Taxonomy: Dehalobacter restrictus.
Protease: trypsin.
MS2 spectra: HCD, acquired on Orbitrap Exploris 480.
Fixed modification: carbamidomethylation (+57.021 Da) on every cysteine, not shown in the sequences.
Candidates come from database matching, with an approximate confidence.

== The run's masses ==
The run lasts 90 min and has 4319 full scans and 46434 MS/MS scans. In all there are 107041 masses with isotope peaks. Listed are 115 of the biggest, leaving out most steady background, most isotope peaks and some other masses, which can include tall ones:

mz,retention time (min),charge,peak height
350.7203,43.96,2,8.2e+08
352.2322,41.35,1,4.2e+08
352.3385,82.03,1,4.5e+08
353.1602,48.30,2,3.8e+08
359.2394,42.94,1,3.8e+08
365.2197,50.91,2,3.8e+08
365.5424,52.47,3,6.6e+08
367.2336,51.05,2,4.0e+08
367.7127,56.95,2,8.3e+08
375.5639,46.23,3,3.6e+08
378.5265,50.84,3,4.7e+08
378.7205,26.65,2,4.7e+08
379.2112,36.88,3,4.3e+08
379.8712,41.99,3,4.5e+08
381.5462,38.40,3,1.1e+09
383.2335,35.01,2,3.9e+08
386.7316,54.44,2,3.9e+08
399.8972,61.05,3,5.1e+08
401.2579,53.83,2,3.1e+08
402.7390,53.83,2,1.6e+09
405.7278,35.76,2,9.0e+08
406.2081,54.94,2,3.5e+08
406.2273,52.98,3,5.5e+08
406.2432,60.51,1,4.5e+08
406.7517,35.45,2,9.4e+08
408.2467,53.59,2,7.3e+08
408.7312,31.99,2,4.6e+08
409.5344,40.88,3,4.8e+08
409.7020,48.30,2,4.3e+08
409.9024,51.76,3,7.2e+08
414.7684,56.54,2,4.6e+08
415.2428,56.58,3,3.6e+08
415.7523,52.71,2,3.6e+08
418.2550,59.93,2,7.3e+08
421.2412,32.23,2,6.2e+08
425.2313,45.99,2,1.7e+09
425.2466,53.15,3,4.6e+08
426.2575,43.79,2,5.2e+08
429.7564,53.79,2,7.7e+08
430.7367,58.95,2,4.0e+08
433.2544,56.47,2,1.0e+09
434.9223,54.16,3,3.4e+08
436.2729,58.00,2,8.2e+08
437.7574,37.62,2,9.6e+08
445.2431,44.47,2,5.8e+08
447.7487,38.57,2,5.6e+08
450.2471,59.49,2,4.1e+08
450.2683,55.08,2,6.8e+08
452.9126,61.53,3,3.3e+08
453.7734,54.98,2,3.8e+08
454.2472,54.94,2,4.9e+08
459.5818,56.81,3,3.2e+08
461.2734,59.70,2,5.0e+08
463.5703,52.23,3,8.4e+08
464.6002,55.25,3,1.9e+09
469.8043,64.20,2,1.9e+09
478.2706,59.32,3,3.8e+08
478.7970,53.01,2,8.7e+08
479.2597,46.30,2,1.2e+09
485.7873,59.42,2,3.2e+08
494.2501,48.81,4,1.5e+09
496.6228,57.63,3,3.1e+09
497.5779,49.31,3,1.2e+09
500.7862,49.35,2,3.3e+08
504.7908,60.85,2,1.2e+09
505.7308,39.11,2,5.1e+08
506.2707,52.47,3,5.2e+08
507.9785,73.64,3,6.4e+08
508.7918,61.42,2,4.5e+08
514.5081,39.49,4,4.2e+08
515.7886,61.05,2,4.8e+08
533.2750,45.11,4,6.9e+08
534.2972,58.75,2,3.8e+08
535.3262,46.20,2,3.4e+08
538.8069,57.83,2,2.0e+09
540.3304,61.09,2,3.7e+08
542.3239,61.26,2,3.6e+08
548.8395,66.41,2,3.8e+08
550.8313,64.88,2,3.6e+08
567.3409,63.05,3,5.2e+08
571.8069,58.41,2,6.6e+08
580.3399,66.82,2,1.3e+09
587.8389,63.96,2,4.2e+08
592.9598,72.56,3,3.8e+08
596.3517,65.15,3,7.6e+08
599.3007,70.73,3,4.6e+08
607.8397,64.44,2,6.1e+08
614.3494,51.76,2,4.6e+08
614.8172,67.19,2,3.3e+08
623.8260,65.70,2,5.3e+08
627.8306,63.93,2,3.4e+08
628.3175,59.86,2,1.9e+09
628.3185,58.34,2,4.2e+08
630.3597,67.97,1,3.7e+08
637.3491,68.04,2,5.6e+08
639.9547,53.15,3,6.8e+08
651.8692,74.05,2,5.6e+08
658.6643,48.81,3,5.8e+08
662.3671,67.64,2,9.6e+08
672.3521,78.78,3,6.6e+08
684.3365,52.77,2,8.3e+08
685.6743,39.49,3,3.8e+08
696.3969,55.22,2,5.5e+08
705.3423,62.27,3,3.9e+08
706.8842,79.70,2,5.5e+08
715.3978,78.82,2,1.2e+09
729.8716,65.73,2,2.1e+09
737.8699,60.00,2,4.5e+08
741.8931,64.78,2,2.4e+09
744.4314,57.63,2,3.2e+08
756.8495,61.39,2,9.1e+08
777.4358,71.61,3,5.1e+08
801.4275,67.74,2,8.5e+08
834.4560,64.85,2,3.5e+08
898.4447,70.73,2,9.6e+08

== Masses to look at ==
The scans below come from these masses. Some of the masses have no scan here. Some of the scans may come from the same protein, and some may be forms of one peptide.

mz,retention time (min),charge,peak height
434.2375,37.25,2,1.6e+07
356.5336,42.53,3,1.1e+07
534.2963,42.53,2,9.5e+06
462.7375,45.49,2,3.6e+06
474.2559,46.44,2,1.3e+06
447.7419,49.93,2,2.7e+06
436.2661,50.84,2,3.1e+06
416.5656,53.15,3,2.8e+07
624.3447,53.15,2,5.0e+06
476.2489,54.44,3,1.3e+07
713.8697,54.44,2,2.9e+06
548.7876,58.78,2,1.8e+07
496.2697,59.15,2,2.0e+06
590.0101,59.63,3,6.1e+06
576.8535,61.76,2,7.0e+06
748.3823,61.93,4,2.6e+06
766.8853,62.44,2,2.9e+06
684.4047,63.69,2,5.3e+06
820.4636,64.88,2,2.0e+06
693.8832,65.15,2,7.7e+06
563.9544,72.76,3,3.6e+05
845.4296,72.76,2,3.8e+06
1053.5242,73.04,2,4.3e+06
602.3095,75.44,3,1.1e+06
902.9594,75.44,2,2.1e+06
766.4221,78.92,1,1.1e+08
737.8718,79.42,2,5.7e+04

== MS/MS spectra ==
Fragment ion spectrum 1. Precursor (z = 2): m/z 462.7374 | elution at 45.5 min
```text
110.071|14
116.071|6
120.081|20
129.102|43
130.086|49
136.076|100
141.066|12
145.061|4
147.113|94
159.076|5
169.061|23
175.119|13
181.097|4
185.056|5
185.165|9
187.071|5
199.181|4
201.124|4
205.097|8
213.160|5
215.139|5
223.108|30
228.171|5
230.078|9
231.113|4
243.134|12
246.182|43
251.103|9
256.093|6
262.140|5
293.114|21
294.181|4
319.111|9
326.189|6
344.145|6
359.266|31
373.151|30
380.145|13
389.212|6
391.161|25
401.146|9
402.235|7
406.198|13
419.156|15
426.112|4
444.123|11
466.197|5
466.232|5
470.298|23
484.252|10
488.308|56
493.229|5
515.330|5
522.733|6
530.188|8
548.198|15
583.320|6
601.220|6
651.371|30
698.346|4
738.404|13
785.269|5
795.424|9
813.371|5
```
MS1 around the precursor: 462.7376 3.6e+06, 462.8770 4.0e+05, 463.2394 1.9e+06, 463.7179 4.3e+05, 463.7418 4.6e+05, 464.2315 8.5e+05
Match: EGSYELVK - 99%
Identified fragments: 147.11: y1+ +K | 246.18: y2+ +V | 359.27: y3+ +L | 488.31: y4+ +E | 651.37: y5+ +Y | 326.19: y5++ | 738.40: y6+ +S | 795.42: y7+ +G | 187.07: b2+ +EG | 129.10: y1-H2O+ | 130.09: y1-NH3+ | 228.17: y2-H2O+ | 470.30: y4-H2O+ | 389.21: y7-H2O++ | 169.06: b2-H2O+ | 256.09: b3-H2O+ | 419.16: b4-H2O+ | 548.20: b5-H2O+ | 159.08: a2+ | 145.06: int GS | 185.17: int LV-CO | 213.16: int LV | 215.14: int EL-CO | 223.11: int SY-CO | 243.13: int EL | 251.10: int SY | 293.11: int YE | 380.15: int SYE | 406.20: int YEL | 493.23: int SYEL | 136.08: imm. Y

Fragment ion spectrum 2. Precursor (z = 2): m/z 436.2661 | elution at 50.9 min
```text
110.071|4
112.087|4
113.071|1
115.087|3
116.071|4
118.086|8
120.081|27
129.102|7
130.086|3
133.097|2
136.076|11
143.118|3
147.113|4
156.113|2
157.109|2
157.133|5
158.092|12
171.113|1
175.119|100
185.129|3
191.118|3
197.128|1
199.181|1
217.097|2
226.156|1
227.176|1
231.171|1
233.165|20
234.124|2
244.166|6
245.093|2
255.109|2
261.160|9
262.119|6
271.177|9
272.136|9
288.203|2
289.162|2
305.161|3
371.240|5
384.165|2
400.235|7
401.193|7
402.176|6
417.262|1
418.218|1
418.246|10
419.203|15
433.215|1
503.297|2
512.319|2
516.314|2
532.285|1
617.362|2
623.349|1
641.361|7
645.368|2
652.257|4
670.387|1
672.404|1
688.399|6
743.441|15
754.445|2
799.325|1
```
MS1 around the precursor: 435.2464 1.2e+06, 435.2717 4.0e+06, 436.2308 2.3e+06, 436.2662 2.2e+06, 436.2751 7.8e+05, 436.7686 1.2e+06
Match: KLQAAEIV - 90%
Identified fragments: 118.09: y1+ +V | 231.17: y2+ +I | 512.32: b5+ | 641.36: b6+ +E | 754.45: b7+ +I | 623.35: b6-H2O+

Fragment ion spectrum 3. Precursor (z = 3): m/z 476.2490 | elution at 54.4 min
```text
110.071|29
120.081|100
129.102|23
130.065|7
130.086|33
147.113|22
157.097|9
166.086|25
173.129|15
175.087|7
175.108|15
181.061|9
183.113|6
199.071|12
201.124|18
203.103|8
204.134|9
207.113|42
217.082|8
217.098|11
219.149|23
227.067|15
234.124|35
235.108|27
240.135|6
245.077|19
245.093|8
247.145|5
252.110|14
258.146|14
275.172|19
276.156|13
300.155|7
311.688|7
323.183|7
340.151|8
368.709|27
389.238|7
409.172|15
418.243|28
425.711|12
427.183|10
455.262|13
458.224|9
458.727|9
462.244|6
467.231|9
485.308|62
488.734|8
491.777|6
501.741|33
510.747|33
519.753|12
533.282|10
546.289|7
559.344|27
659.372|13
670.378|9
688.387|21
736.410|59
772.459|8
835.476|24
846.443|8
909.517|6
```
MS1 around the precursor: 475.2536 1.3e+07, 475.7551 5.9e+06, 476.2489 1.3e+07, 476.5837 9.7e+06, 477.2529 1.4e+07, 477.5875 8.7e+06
Match: EDLSFVGGHPLAGK - 99%
Identified fragments: 147.11: y1+ +K | 204.13: y2+ +G | 275.17: y3+ +A | 485.31: y5+ +PL | 311.69: y6++ +H | 736.41: y8+ +GG | 368.71: y8++ | 835.48: y9+ +V | 418.24: y9++ | 491.78: y10++ +F | 245.08: b2+ +ED | 129.10: y1-H2O+ | 130.09: y1-NH3+ | 258.15: y3-NH3+ | 227.07: b2-H2O+ | 340.15: b3-H2O+ | 427.18: b4-H2O+ | 217.08: a2+ | 157.10: int VG | 173.13: int LS-CO | 183.11: int LS-H2O | 201.12: int LS | 207.11: int SF-CO | 217.10: int SF-H2O | 219.15: int FV-CO | 235.11: int SF | 247.15: int FV | 252.11: int GGH | 110.07: imm. H | 120.08: imm. F
Likely also present: TTVTLHIIAEAQK [z=3] - 203.10: b2+ | 546.29: y5+ | 659.37: y6+ | 772.46: y7+ | 909.52: y8+

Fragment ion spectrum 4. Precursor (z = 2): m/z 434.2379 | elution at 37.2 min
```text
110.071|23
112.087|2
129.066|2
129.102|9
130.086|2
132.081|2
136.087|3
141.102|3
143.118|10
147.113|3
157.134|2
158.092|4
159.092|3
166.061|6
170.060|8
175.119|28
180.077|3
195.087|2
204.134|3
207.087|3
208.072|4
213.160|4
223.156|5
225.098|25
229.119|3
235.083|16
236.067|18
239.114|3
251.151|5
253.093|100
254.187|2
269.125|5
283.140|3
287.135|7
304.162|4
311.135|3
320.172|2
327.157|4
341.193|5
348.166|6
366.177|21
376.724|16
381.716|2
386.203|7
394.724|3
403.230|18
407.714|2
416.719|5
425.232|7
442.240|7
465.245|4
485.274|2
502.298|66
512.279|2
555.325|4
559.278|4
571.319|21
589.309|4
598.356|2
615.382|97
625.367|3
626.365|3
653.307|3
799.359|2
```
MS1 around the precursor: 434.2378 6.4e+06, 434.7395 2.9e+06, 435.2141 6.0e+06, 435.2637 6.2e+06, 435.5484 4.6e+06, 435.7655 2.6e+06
Match: DHLVVER - 99%
Identified fragments: 175.12: y1+ +R | 304.16: y2+ +E | 403.23: y3+ +V | 502.30: y4+ +V | 615.38: y5+ +L | 376.72: y6++ +H | 253.09: b2+ +DH | 366.18: b3+ +L | 465.25: b4+ +V | 158.09: y1-NH3+ | 287.14: y2-NH3+ | 386.20: y3-NH3+ | 485.27: y4-NH3+ | 598.36: y5-NH3+ | 235.08: b2-H2O+ | 348.17: b3-H2O+ | 225.10: a2+ | 425.23: p-H2O++ | 213.16: int LV | 223.16: int HL-CO | 229.12: int VE | 251.15: int HL | 110.07: imm. H | 112.09: imm. R-NH3

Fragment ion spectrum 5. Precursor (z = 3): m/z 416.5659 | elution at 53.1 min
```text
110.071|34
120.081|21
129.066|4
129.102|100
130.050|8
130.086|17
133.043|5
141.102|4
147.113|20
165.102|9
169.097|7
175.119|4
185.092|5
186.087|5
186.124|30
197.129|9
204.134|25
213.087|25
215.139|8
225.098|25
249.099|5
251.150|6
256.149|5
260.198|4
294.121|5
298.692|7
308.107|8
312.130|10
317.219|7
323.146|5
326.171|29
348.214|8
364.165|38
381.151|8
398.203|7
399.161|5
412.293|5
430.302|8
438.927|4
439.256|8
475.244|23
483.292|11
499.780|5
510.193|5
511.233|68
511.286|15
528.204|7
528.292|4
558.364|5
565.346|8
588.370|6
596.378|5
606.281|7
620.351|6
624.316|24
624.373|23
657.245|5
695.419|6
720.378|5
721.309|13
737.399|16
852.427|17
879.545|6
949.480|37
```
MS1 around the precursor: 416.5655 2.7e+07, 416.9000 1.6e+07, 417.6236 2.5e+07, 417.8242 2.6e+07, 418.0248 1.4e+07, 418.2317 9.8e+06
Match: IGKPDIIFCGK - 99%
Identified fragments: 147.11: y1+ +K | 204.13: y2+ +G | 364.17: y3+ +C | 511.23: y4+ +F | 624.32: y5+ +I | 737.40: y6+ +I | 852.43: y7+ +D | 949.48: y8+ +P | 475.24: y8++ | 511.29: b5+ | 256.15: b5++ | 624.37: b6+ +I | 129.10: y1-H2O+ | 130.09: y1-NH3+ | 186.12: y2-H2O+ | 720.38: y6-NH3+ | 141.10: b3-H2O++ | 483.29: a5+ | 596.38: a6+ | 185.09: int PD-CO | 213.09: int PD | 308.11: int FC | 326.17: int PDI | 398.20: int GKPD | 439.26: int PDII | 120.08: imm. F | 133.04: imm. C(cam)

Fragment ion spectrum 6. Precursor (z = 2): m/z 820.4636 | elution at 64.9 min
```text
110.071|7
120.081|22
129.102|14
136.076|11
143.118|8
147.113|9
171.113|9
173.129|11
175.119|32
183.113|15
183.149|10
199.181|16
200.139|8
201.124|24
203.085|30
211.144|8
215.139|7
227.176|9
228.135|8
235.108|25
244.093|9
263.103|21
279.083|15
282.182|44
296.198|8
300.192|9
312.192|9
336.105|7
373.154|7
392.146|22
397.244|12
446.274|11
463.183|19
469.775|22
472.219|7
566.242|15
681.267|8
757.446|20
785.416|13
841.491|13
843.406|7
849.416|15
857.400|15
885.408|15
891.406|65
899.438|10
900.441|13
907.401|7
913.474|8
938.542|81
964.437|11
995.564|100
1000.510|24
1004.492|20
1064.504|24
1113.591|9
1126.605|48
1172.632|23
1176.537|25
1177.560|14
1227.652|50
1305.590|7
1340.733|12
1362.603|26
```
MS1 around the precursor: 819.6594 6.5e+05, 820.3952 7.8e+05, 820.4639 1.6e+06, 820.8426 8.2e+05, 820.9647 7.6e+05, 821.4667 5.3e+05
Match: VTVLTMGPPQAVSALR - 99%
Identified fragments: 175.12: y1+ +R | 446.27: y4+ +SAL | 841.49: y8+ | 938.54: y9+ +P | 469.78: y9++ | 995.56: y10+ +G | 1126.61: y11+ +M | 1227.65: y12+ +T | 1340.73: y13+ +L | 201.12: b2+ +VT | 300.19: b3+ +V | 183.11: b2-H2O+ | 282.18: b3-H2O+ | 173.13: a2+

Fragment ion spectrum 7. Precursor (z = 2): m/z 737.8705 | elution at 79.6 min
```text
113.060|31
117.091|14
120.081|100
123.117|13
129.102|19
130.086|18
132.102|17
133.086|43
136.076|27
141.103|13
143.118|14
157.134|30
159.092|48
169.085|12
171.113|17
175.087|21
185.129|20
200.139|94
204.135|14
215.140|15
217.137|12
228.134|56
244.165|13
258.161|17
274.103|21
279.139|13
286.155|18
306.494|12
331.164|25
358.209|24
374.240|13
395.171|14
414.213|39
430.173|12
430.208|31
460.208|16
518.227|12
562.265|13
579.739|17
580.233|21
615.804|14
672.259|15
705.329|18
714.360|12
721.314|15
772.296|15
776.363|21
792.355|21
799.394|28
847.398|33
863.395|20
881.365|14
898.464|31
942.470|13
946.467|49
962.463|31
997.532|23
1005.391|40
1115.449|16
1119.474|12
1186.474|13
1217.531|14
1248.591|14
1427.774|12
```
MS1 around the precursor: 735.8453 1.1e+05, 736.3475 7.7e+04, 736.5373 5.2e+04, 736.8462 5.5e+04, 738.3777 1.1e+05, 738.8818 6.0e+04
Match: no peptide assigned

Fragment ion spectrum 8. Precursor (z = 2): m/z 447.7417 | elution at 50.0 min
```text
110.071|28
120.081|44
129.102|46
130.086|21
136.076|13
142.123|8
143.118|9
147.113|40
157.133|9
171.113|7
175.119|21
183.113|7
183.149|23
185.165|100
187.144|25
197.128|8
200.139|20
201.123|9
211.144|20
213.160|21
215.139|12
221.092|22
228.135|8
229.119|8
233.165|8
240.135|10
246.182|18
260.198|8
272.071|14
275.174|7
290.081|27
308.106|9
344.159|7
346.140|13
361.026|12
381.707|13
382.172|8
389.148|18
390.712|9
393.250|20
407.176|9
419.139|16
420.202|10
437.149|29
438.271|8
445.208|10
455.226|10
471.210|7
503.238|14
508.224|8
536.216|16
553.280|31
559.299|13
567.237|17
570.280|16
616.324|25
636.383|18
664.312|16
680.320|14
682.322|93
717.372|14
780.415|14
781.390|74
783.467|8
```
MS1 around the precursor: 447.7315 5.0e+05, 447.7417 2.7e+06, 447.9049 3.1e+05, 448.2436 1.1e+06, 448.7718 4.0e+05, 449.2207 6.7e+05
Match: IVECFVK - 95%
Identified fragments: 147.11: y1+ +K | 246.18: y2+ +V | 393.25: y3+ +F | 553.28: y4+ +C | 682.32: y5+ +E | 781.39: y6+ +V | 213.16: b2+ +IV | 129.10: y1-H2O+ | 130.09: y1-NH3+ | 664.31: y5-H2O+ | 185.17: a2+ | 389.15: int VEC | 407.18: int CFV | 419.14: int ECF-H2O | 437.15: int ECF | 536.22: int VECF | 120.08: imm. F

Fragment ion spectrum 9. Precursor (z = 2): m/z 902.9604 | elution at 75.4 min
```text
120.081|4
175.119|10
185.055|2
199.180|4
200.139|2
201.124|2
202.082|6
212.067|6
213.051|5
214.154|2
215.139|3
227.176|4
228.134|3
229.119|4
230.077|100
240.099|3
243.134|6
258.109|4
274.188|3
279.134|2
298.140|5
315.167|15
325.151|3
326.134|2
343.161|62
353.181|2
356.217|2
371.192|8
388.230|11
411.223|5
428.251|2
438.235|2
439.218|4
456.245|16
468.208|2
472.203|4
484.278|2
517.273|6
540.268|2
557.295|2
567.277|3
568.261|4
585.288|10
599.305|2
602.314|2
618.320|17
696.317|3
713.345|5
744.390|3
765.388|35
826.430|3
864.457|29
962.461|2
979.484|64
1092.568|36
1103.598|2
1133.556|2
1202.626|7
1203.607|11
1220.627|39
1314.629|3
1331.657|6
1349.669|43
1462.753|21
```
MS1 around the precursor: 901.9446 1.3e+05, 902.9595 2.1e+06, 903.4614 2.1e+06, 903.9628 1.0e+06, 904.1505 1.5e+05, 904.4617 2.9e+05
Match: DNILEQIDVFTENVR - 99%
Identified fragments: 175.12: y1+ +R | 274.19: y2+ +V | 388.23: y3+ +N | 517.27: y4+ +E | 618.32: y5+ +T | 765.39: y6+ +F | 864.46: y7+ +V | 979.48: y8+ +D | 1092.57: y9+ +I | 1220.63: y10+ +Q | 1349.67: y11+ +E | 1462.75: y12+ +L | 230.08: b2+ +DN | 343.16: b3+ +I | 456.25: b4+ +L | 585.29: b5+ +E | 713.35: b6+ +Q | 826.43: b7+ +I | 962.46: y8-NH3+ | 1202.63: y10-H2O+ | 1203.61: y10-NH3+ | 1331.66: y11-H2O+ | 212.07: b2-H2O+ | 213.05: b2-NH3+ | 325.15: b3-H2O+ | 326.13: b3-NH3+ | 438.24: b4-H2O+ | 439.22: b4-NH3+ | 567.28: b5-H2O+ | 568.26: b5-NH3+ | 696.32: b6-NH3+ | 202.08: a2+ | 315.17: a3+ | 428.25: a4+ | 557.30: a5+ | 199.18: int IL-CO | 200.14: int NI-CO | 201.12: int ID-CO | 215.14: int LE-CO | 227.18: int IL | 228.13: int NI | 229.12: int ID | 240.10: int EQ-H2O | 243.13: int LE | 258.11: int EQ | 353.18: int LEQ-H2O | 356.22: int ILE | 371.19: int LEQ | 484.28: int ILEQ | 120.08: imm. F

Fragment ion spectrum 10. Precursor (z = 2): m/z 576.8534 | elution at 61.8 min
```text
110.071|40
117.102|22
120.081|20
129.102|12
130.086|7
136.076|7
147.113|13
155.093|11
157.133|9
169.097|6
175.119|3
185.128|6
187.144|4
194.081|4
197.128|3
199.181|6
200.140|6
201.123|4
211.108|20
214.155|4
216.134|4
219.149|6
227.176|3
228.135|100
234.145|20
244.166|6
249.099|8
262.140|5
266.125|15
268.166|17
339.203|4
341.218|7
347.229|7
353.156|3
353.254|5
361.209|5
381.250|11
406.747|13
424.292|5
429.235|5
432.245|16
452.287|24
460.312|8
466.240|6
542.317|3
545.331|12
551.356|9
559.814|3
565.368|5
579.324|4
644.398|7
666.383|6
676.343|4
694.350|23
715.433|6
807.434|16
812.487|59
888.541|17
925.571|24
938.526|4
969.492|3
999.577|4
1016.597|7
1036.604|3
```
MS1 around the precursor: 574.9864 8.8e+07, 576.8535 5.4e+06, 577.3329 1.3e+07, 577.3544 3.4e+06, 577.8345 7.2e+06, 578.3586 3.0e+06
Match: VQLPAVIAVDK - 99%
Identified fragments: 147.11: y1+ +K | 262.14: y2+ +D | 361.21: y3+ +V | 432.25: y4+ +A | 545.33: y5+ +I | 644.40: y6+ +V | 715.43: y7+ +A | 812.49: y8+ +P | 406.75: y8++ | 925.57: y9+ +L | 228.14: b2+ +VQ | 341.22: b3+ +L | 129.10: y1-H2O+ | 130.09: y1-NH3+ | 1036.60: y10-NH3+ | 211.11: b2-NH3+ | 200.14: a2+ | 157.13: int IA-CO | 169.10: int PA | 185.13: int IA | 268.17: int PAV | 339.20: int QLP | 381.25: int LPAV | 452.29: int PAVIA | 551.36: int PAVIAV
Likely also present: HQSILDILSK [z=2] - 234.15: y2+ | 266.13: b2+ | 347.23: y3+ | 353.16: b3+ | 460.31: y4+ | 466.24: b4+ | 579.32: b5+ | 694.35: b6+ | 807.43: b7+ | 888.54: y8+ | 1016.60: y9+

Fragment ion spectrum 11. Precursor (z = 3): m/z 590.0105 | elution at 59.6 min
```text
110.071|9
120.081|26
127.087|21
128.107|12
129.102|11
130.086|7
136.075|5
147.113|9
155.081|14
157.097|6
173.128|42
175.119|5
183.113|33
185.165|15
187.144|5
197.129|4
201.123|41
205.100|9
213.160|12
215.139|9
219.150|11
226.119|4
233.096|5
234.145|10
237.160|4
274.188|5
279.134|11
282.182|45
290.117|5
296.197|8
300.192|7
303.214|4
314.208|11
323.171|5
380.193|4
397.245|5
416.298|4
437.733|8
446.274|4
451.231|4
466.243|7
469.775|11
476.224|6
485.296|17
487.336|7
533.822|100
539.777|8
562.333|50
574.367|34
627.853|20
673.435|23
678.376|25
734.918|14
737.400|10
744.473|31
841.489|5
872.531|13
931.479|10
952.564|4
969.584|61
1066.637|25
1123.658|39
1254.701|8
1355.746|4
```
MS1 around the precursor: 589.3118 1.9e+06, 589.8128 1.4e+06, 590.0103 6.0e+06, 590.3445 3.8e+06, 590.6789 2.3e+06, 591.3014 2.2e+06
Against scan 6, this peptide measures about 128.10 Da heavier. Recurring here: that scan's b2+ and b3+. Shifted by that mass, divided by the ion's charge: that scan's y1+ to 303.21 (y2+ here), y4+ to 574.37 (y5+ here), y8+ to 969.58 (y9+ here), y9+ to 1066.64 (y10+ here), y9++ to 533.82 (y10++ here).
Match: VTVLTMGPPQAVSALRK - 99%
Identified fragments: 147.11: y1+ +K | 303.21: y2+ +R | 416.30: y3+ +L | 487.34: y4+ +A | 574.37: y5+ +S | 673.44: y6+ +V | 744.47: y7+ +A | 872.53: y8+ +Q | 969.58: y9+ +P | 485.30: y9++ | 1066.64: y10+ +P | 533.82: y10++ | 1123.66: y11+ +G | 562.33: y11++ | 1254.70: y12+ +M | 627.85: y12++ | 1355.75: y13+ +T | 678.38: y13++ | 734.92: y14++ +L | 201.12: b2+ +VT | 300.19: b3+ +V | 129.10: y1-H2O+ | 130.09: y1-NH3+ | 952.56: y9-NH3+ | 183.11: b2-H2O+ | 282.18: b3-H2O+ | 173.13: a2+ | 127.09: int GP-CO | 155.08: int GP | 185.17: int VL-CO | 187.14: int LT-CO | 197.13: int LT-H2O | 205.10: int TM-CO | 213.16: int VL | 215.14: int LT | 226.12: int PQ | 233.10: int TM | 290.12: int TMG | 296.20: int TVL-H2O | 314.21: int TVL | 323.17: int PPQ | 380.19: int GPPQ

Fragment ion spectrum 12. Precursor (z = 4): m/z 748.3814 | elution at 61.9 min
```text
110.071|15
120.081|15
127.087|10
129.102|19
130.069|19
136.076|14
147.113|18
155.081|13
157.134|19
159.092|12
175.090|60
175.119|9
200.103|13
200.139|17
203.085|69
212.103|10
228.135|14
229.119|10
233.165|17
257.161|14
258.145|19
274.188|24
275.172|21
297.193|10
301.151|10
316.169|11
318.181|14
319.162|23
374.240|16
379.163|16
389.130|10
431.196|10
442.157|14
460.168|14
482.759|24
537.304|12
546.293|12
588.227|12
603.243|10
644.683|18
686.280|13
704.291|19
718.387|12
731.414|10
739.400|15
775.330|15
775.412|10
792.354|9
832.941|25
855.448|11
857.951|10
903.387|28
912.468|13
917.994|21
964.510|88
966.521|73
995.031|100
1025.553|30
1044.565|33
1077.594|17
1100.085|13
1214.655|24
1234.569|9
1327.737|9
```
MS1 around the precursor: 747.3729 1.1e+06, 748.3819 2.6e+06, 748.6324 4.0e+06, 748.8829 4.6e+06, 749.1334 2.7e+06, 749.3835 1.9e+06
Match: MAIDGDTAQVGPGIAEHLHLPQTTYVQK - 99%
Identified fragments: 147.11: y1+ +K | 275.17: y2+ +Q | 374.24: y3+ +V | 537.30: y4+ +Y | 739.40: y6+ +TT | 964.51: y8+ +PQ | 482.76: y8++ | 1077.59: y9+ +L | 1214.66: y10+ +H | 1327.74: y11+ +L | 832.94: y14++ +AEH | 917.99: y16++ +GI | 966.52: y17++ +P | 644.68: y17+++ | 995.03: y18++ +G | 1044.57: y19++ +V | 203.09: b2+ +MA | 316.17: b3+ +I | 431.20: b4+ +D | 603.24: b6+ +GD | 704.29: b7+ +T | 775.33: b8+ +A | 903.39: b9+ +Q | 129.10: y1-H2O+ | 257.16: y2-H2O+ | 258.15: y2-NH3+ | 1100.09: y20-NH3++ | 686.28: b7-H2O+ | 175.09: a2+ | 127.09: int GP-CO | 155.08: int GP | 200.10: int AQ | 200.14: int QV-CO | 212.10: int GPG | 228.14: int QV | 229.12: int ID | 301.15: int TAQ | 389.13: int DGDT | 110.07: imm. H | 136.08: imm. Y

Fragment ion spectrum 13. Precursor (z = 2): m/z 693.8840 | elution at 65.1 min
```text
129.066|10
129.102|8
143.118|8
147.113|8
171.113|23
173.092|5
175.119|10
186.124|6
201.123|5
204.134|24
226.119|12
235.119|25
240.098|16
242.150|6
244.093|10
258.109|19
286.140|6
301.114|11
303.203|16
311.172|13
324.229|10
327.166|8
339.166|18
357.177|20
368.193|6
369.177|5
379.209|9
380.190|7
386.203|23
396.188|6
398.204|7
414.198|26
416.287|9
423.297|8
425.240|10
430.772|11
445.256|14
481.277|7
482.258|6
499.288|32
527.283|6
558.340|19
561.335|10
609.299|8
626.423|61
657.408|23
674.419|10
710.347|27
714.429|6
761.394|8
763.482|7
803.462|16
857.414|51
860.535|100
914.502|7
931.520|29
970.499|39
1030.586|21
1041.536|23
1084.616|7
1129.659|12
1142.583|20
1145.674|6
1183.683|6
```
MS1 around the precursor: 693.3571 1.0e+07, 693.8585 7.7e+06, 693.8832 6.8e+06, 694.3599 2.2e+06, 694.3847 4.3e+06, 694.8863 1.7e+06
Match: EQVVQEISSVLR - 99%
Identified fragments: 175.12: y1+ +R | 561.34: y5+ | 674.42: y6+ +I | 803.46: y7+ +E | 931.52: y8+ +Q | 1030.59: y9+ +V | 1129.66: y10+ +V | 258.11: b2+ +EQ | 357.18: b3+ +V | 914.50: y8-NH3+ | 240.10: b2-H2O+ | 339.17: b3-H2O+

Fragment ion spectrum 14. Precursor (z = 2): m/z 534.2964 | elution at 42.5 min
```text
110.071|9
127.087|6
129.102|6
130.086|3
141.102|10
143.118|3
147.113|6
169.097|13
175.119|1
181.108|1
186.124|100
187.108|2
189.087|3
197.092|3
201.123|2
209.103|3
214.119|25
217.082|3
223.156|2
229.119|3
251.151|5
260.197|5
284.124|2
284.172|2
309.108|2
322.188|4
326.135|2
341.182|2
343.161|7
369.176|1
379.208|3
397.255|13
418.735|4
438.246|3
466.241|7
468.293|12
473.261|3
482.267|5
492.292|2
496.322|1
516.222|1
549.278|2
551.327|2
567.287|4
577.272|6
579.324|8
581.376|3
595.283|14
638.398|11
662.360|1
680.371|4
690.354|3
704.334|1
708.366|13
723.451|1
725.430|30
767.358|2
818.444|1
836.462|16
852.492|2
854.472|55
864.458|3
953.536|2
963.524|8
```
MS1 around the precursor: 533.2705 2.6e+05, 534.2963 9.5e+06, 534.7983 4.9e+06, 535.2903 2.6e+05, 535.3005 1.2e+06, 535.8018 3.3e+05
Match: NVESGIAHIK - 99%
Identified fragments: 147.11: y1+ +K | 260.20: y2+ +I | 397.26: y3+ +H | 468.29: y4+ +A | 581.38: y5+ +I | 638.40: y6+ +G | 725.43: y7+ +S | 854.47: y8+ +E | 953.54: y9+ +V | 214.12: b2+ +NV | 343.16: b3+ +E | 129.10: y1-H2O+ | 130.09: y1-NH3+ | 836.46: y8-H2O+ | 418.74: y8-H2O++ | 197.09: b2-NH3+ | 326.14: b3-NH3+ | 186.12: a2+ | 181.11: int AH-CO | 189.09: int ES-CO | 201.12: int VE-CO | 209.10: int AH | 217.08: int ES | 223.16: int HI-CO | 229.12: int VE | 251.15: int HI | 322.19: int IAH | 379.21: int GIAH | 110.07: imm. H

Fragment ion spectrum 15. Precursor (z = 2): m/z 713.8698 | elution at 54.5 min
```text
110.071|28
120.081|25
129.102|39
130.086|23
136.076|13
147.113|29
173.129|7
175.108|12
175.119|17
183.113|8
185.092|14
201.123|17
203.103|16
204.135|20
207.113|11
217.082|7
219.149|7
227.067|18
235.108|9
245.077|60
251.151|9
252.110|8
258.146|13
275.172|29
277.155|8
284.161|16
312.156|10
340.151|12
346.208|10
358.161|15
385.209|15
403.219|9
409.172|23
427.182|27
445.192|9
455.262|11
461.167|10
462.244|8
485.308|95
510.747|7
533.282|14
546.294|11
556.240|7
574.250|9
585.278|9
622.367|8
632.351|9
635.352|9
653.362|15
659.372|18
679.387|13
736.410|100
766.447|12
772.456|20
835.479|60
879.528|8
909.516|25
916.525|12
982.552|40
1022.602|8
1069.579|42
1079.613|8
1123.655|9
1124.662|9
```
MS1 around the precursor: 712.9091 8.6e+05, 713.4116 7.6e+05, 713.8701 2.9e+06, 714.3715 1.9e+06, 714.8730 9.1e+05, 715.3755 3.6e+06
The same neutral mass as scan 3, at another charge and at about the same time. The peaks in common include that scan's b2+, y1+, y2+, y3+, y5+, y8+ and y9+.
Match: EDLSFVGGHPLAGK - 99%
Identified fragments: 147.11: y1+ +K | 204.14: y2+ +G | 275.17: y3+ +A | 485.31: y5+ +PL | 622.37: y6+ +H | 679.39: y7+ +G | 736.41: y8+ +G | 835.48: y9+ +V | 982.55: y10+ +F | 1069.58: y11+ +S | 245.08: b2+ +ED | 358.16: b3+ +L | 445.19: b4+ +S | 129.10: y1-H2O+ | 130.09: y1-NH3+ | 258.15: y3-NH3+ | 227.07: b2-H2O+ | 340.15: b3-H2O+ | 427.18: b4-H2O+ | 574.25: b5-H2O+ | 217.08: a2+ | 173.13: int LS-CO | 183.11: int LS-H2O | 201.12: int LS | 207.11: int SF-CO | 235.11: int SF | 252.11: int GGH | 110.07: imm. H | 120.08: imm. F

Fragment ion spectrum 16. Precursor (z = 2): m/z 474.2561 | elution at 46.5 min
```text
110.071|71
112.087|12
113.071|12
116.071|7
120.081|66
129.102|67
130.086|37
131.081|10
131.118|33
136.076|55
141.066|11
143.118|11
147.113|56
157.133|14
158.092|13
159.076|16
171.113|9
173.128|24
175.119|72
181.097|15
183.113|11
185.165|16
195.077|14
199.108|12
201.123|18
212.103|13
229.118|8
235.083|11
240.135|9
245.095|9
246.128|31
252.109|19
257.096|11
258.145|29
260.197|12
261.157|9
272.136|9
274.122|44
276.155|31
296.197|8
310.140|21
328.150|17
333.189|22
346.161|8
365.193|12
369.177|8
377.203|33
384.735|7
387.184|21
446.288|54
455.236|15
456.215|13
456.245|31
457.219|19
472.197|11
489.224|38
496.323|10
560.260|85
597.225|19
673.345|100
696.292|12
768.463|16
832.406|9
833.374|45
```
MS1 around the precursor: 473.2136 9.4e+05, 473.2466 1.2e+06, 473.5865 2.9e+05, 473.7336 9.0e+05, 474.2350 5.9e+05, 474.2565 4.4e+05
Match: unidentified

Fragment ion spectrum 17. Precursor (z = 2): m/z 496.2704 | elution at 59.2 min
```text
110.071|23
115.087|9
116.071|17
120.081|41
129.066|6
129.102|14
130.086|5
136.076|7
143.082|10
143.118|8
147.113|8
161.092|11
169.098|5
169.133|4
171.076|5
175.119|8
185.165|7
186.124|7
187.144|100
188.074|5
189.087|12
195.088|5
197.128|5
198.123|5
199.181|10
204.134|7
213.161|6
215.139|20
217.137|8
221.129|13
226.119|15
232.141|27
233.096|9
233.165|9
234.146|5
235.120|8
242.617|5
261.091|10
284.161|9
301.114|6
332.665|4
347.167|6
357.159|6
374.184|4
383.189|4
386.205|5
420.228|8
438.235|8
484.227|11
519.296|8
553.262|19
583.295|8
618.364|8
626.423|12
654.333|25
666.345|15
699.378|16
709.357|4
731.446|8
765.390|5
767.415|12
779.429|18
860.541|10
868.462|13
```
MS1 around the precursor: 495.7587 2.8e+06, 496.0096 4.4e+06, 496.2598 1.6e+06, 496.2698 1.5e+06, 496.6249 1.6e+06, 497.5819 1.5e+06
Match: MEIVVCIK - 90%
Identified fragments: 147.11: y1+ +K | 420.23: y3+ +CI | 519.30: y4+ +V | 618.36: y5+ +V | 731.45: y6+ +I | 261.09: b2+ +ME | 129.10: y1-H2O+ | 130.09: y1-NH3+ | 233.10: a2+
Likely also present: STIFPQMIGHTIAVHDGR [z=4] - 175.12: y1+ | 189.09: b2+ | 232.14: y2+ | 347.17: y3+ | 484.23: y4+ | 583.30: y5+ | 654.33: y6+ | 767.42: y7+ | 868.46: y8+

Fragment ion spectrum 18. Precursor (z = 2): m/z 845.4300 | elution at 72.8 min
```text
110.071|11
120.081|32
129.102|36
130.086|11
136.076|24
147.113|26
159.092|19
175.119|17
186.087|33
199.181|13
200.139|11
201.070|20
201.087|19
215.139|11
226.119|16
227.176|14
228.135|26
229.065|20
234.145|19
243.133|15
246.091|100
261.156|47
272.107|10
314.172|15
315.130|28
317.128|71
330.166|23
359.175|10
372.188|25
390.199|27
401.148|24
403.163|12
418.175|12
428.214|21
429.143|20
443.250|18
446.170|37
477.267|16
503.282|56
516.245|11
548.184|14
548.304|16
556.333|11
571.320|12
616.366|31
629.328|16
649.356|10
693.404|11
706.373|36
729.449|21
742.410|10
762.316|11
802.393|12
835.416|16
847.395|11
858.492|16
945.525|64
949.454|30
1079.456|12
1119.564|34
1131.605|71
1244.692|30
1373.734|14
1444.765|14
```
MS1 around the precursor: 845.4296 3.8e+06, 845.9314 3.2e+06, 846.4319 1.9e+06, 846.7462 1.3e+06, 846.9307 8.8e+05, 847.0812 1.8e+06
Match: MNAELWSELLLENK - 99%
Identified fragments: 147.11: y1+ +K | 261.16: y2+ +N | 390.20: y3+ +E | 503.28: y4+ +L | 616.37: y5+ +L | 729.45: y6+ +L | 858.49: y7+ +E | 945.53: y8+ +S | 1131.61: y9+ +W | 1244.69: y10+ +L | 1373.73: y11+ +E | 1444.77: y12+ +A | 246.09: b2+ +MN | 317.13: b3+ +A | 446.17: b4+ +E | 129.10: y1-H2O+ | 130.09: y1-NH3+ | 372.19: y3-H2O+ | 229.07: b2-NH3+ | 429.14: b4-NH3+ | 418.18: a4+ | 186.09: int NA | 199.18: int LL-CO | 201.09: int AE | 215.14: int EL-CO | 227.18: int LL | 243.13: int EL | 314.17: int AEL | 315.13: int NAE | 330.17: int SEL | 403.16: int WSE | 428.21: int NAEL | 443.25: int SELL | 516.25: int ELWS | 159.09: imm. W

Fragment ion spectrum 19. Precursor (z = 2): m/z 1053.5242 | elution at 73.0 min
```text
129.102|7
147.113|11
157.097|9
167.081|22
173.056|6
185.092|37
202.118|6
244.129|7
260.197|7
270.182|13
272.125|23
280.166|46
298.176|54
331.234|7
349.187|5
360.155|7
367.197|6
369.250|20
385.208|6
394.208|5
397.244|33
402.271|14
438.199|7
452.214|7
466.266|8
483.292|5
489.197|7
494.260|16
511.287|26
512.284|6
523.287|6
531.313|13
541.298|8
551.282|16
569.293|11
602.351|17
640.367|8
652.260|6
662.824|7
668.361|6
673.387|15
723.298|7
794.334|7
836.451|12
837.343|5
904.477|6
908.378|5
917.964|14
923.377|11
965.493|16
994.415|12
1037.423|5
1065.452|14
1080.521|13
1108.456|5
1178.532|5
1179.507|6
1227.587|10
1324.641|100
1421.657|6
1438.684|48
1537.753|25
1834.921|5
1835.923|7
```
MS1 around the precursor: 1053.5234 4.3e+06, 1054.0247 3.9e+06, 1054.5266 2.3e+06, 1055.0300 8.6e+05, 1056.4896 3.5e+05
Match: DGVPSIVNPFDEYAAEAAIK - 99%
Identified fragments: 147.11: y1+ +K | 260.20: y2+ +I | 331.23: y3+ +A | 402.27: y4+ +A | 531.31: y5+ +E | 602.35: y6+ +A | 673.39: y7+ +A | 836.45: y8+ +Y | 965.49: y9+ +E | 1080.52: y10+ +D | 1227.59: y11+ +F | 1324.64: y12+ +P | 662.82: y12++ | 1438.68: y13+ +N | 1537.75: y14+ +V | 1834.92: y17+ +PSI | 917.96: y17++ | 173.06: b2+ +DG | 272.13: b3+ +V | 569.29: b6+ +PSI | 668.36: b7+ +V | 129.10: y1-H2O+ | 1421.66: y13-NH3+ | 438.20: b5-H2O+ | 551.28: b6-H2O+ | 244.13: a3+ | 541.30: a6+ | 640.37: a7+ | 157.10: int GV | 167.08: int PS-H2O | 185.09: int PS | 280.17: int PSI-H2O | 298.18: int PSI | 360.16: int PFD | 385.21: int EAAI | 397.24: int VPSI | 489.20: int PFDE | 511.29: int PSIVN | 652.26: int PFDEY | 723.30: int PFDEYA | 1835.92: y17+ iso1

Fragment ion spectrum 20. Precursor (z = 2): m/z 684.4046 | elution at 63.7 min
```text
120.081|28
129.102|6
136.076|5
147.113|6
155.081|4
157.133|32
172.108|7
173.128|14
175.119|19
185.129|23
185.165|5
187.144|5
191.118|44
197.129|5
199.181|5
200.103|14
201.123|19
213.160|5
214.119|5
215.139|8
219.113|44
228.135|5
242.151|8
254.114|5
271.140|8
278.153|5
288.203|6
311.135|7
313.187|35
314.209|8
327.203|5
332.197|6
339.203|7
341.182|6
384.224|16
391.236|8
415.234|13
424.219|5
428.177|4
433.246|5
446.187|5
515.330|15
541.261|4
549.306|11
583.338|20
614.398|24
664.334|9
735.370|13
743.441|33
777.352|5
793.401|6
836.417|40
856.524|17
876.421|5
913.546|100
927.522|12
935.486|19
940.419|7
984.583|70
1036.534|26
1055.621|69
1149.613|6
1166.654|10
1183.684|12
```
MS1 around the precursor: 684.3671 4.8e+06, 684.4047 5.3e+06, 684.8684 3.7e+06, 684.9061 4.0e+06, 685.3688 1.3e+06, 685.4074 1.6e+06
Match: ALQAAGLEVNLIR - 99%
Identified fragments: 175.12: y1+ +R | 288.20: y2+ +I | 515.33: y4+ +NL | 614.40: y5+ +V | 743.44: y6+ +E | 856.52: y7+ +L | 913.55: y8+ +G | 984.58: y9+ +A | 1055.62: y10+ +A | 1183.68: y11+ +Q | 185.13: b2+ +AL | 313.19: b3+ +Q | 384.22: b4+ +A | 1166.65: y11-NH3+ | 583.34: y11-H2O++ | 157.13: a2+ | 172.11: int QA-CO | 200.10: int QA | 214.12: int VN | 228.14: int NL | 242.15: int LQ | 271.14: int QAA | 327.20: int VNL

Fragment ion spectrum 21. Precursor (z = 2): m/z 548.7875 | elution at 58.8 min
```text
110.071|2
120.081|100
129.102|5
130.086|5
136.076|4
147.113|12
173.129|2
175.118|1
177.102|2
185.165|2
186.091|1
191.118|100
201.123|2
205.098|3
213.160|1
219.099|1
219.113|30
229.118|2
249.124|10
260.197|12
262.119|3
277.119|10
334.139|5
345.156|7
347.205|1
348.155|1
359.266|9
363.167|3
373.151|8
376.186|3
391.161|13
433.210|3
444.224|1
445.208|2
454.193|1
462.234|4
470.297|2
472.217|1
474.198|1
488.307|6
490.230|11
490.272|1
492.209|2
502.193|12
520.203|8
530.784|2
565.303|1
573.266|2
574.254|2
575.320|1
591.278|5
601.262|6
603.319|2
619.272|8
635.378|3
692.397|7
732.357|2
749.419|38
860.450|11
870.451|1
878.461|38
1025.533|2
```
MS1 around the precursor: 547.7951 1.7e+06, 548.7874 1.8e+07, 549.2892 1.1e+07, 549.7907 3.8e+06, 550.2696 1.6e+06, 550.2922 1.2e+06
Match: AFEGGFEVIK - 99%
Identified fragments: 147.11: y1+ +K | 260.20: y2+ +I | 359.27: y3+ +V | 488.31: y4+ +E | 635.38: y5+ +F | 692.40: y6+ +G | 749.42: y7+ +G | 878.46: y8+ +E | 1025.53: y9+ +F | 219.11: b2+ +AF | 348.16: b3+ +E | 129.10: y1-H2O+ | 130.09: y1-NH3+ | 470.30: y4-H2O+ | 860.45: y8-H2O+ | 191.12: a2+ | 177.10: int GF-CO | 185.17: int VI-CO | 201.12: int EV-CO | 205.10: int GF | 213.16: int VI | 229.12: int EV | 249.12: int FE-CO | 262.12: int GGF | 277.12: int FE | 334.14: int FEG | 376.19: int FEV | 391.16: int FEGG | 433.21: int GFEV | 120.08: imm. F

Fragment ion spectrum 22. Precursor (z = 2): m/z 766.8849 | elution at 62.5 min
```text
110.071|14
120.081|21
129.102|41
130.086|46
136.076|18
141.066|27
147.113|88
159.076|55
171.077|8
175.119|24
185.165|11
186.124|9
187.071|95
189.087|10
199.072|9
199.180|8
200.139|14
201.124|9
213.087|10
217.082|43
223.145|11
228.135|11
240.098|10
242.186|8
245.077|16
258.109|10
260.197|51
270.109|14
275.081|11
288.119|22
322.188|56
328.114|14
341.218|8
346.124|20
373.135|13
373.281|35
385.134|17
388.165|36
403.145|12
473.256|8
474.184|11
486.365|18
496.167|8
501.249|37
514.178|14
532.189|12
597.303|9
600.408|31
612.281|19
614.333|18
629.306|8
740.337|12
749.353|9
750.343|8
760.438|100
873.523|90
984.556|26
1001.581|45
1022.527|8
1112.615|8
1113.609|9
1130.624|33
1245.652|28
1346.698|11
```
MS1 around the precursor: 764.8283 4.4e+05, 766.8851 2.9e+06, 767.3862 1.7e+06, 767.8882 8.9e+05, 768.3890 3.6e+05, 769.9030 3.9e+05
Match: GETDEQLCNLLIK - 99%
Identified fragments: 147.11: y1+ +K | 260.20: y2+ +I | 373.28: y3+ +L | 486.37: y4+ +L | 600.41: y5+ +N | 760.44: y6+ +C | 873.52: y7+ +L | 1001.58: y8+ +Q | 1130.62: y9+ +E | 1245.65: y10+ +D | 1346.70: y11+ +T | 187.07: b2+ +GE | 288.12: b3+ +T | 403.15: b4+ +D | 532.19: b5+ +E | 129.10: y1-H2O+ | 130.09: y1-NH3+ | 242.19: y2-H2O+ | 984.56: y8-NH3+ | 1112.62: y9-H2O+ | 270.11: b3-H2O+ | 385.13: b4-H2O+ | 514.18: b5-H2O+ | 159.08: a2+ | 189.09: int TD-CO | 199.07: int TD-H2O | 200.14: int NL-CO | 217.08: int TD | 228.14: int NL | 240.10: int EQ-H2O | 245.08: int DE | 258.11: int EQ | 275.08: int CN | 328.11: int ETD-H2O | 341.22: int NLL | 346.12: int ETD | 373.14: int DEQ | 388.17: int LCN | 474.18: int TDEQ | 501.25: int LCNL | 1113.61: y9-H2O+ iso1

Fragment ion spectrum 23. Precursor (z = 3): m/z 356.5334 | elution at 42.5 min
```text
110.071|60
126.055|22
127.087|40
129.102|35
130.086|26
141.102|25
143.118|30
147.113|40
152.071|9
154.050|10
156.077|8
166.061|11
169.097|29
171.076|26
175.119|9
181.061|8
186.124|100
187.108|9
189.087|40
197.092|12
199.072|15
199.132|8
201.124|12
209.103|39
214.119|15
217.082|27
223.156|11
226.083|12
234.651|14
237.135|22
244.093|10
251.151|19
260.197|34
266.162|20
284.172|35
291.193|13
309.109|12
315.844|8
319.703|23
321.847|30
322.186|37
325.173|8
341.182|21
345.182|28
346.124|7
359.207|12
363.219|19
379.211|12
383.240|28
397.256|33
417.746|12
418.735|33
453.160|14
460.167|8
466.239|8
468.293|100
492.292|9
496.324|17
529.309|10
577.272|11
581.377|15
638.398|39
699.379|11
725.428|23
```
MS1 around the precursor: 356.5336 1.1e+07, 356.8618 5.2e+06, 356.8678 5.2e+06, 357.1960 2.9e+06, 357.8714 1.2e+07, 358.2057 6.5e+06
Same neutral mass as scan 14, at another charge and at about the same time. Recurring here: scan 14's b2+, y1+, y2+, y3+, y4+, y5+, y6+ and y7+.
Match: NVESGIAHIK - 99%
Identified fragments: 147.11: y1+ +K | 260.20: y2+ +I | 397.26: y3+ +H | 199.13: y3++ | 468.29: y4+ +A | 234.65: y4++ | 581.38: y5+ +I | 291.19: y5++ | 638.40: y6+ +G | 319.70: y6++ | 725.43: y7+ +S | 363.22: y7++ | 214.12: b2+ +NV | 129.10: y1-H2O+ | 130.09: y1-NH3+ | 418.74: y8-H2O++ | 197.09: b2-NH3+ | 186.12: a2+ | 209.10: int AH | 223.16: int HI-CO | 251.15: int HI | 322.19: int IAH | 379.21: int GIAH | 110.07: imm. H
Likely also present: SEENLLVHK [z=3] - 217.08: b2+ | 284.17: y2+ | 346.12: b3+ | 383.24: y3+ | 460.17: b4+ | 496.32: y4+

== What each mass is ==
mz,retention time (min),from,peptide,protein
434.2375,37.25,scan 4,DHLVVER,Electron transfer flavoprotein small subunit (A0A857DJG6)
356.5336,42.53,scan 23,NVESGIAHIK,rpsK
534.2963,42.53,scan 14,NVESGIAHIK,rpsK
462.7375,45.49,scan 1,EGSYELVK,Methylenetetrahydrofolate reductase (A0A857DI35)
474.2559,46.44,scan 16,unknown,-
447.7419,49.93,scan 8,IVECFVK,rpsK
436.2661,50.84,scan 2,KLQAAEIV,Electron transfer flavoprotein small subunit (A0A857DJG6)
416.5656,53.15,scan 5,IGKPDIIFCGK,Electron transfer flavoprotein small subunit (A0A857DJG6)
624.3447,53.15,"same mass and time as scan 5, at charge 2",IGKPDIIFCGK,Electron transfer flavoprotein small subunit (A0A857DJG6)
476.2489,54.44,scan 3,EDLSFVGGHPLAGK,Prephenate dehydrogenase/arogenate dehydrogenase family protein (A0A857DHX2)
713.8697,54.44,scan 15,EDLSFVGGHPLAGK,Prephenate dehydrogenase/arogenate dehydrogenase family protein (A0A857DHX2)
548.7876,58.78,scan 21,AFEGGFEVIK,Electron transfer flavoprotein small subunit (A0A857DJG6)
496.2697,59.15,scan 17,MEIVVCIK,Electron transfer flavoprotein small subunit (A0A857DJG6)
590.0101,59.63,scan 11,VTVLTMGPPQAVSALRK,Electron transfer flavoprotein small subunit (A0A857DJG6)
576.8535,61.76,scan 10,VQLPAVIAVDK,Electron transfer flavoprotein small subunit (A0A857DJG6)
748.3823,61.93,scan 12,MAIDGDTAQVGPGIAEHLHLPQTTYVQK,Electron transfer flavoprotein small subunit (A0A857DJG6)
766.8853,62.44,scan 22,GETDEQLCNLLIK,Electron transfer flavoprotein small subunit (A0A857DJG6)
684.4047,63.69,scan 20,ALQAAGLEVNLIR,rpsK
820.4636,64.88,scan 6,VTVLTMGPPQAVSALR,Electron transfer flavoprotein small subunit (A0A857DJG6)
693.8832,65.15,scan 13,EQVVQEISSVLR,Prephenate dehydrogenase/arogenate dehydrogenase family protein (A0A857DHX2)
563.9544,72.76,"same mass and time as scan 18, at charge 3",MNAELWSELLLENK,Prephenate dehydrogenase/arogenate dehydrogenase family protein (A0A857DHX2)
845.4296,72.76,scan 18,MNAELWSELLLENK,Prephenate dehydrogenase/arogenate dehydrogenase family protein (A0A857DHX2)
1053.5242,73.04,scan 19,DGVPSIVNPFDEYAAEAAIK,Electron transfer flavoprotein small subunit (A0A857DJG6)
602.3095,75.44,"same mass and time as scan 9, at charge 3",DNILEQIDVFTENVR,Prephenate dehydrogenase/arogenate dehydrogenase family protein (A0A857DHX2)
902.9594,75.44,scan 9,DNILEQIDVFTENVR,Prephenate dehydrogenase/arogenate dehydrogenase family protein (A0A857DHX2)
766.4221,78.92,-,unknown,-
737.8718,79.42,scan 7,unknown,-

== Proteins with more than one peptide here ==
- Scans 2, 4, 5, 6, 10, 11, 12, 17, 19, 21 and 22: 11 peptides of Electron transfer flavoprotein small subunit (GQ588_09505, A0A857DJG6). These scans cover residues 1-8, 28-47, 56-72, 108-146, 153-180 and 242-262 of its 262 residues.
- Scans 3, 9, 13, 15 and 18: 4 peptides of Prephenate dehydrogenase/arogenate dehydrogenase family protein (GQ588_05240, A0A857DHX2). These scans cover residues 105-130 and 228-256 of its 284 residues.
- Scans 8, 14, 20 and 23: 3 peptides of Small ribosomal subunit protein uS11 (rpsK, A0A857DGA4). These scans cover residues 15-24, 81-87 and 99-111 of its 129 residues.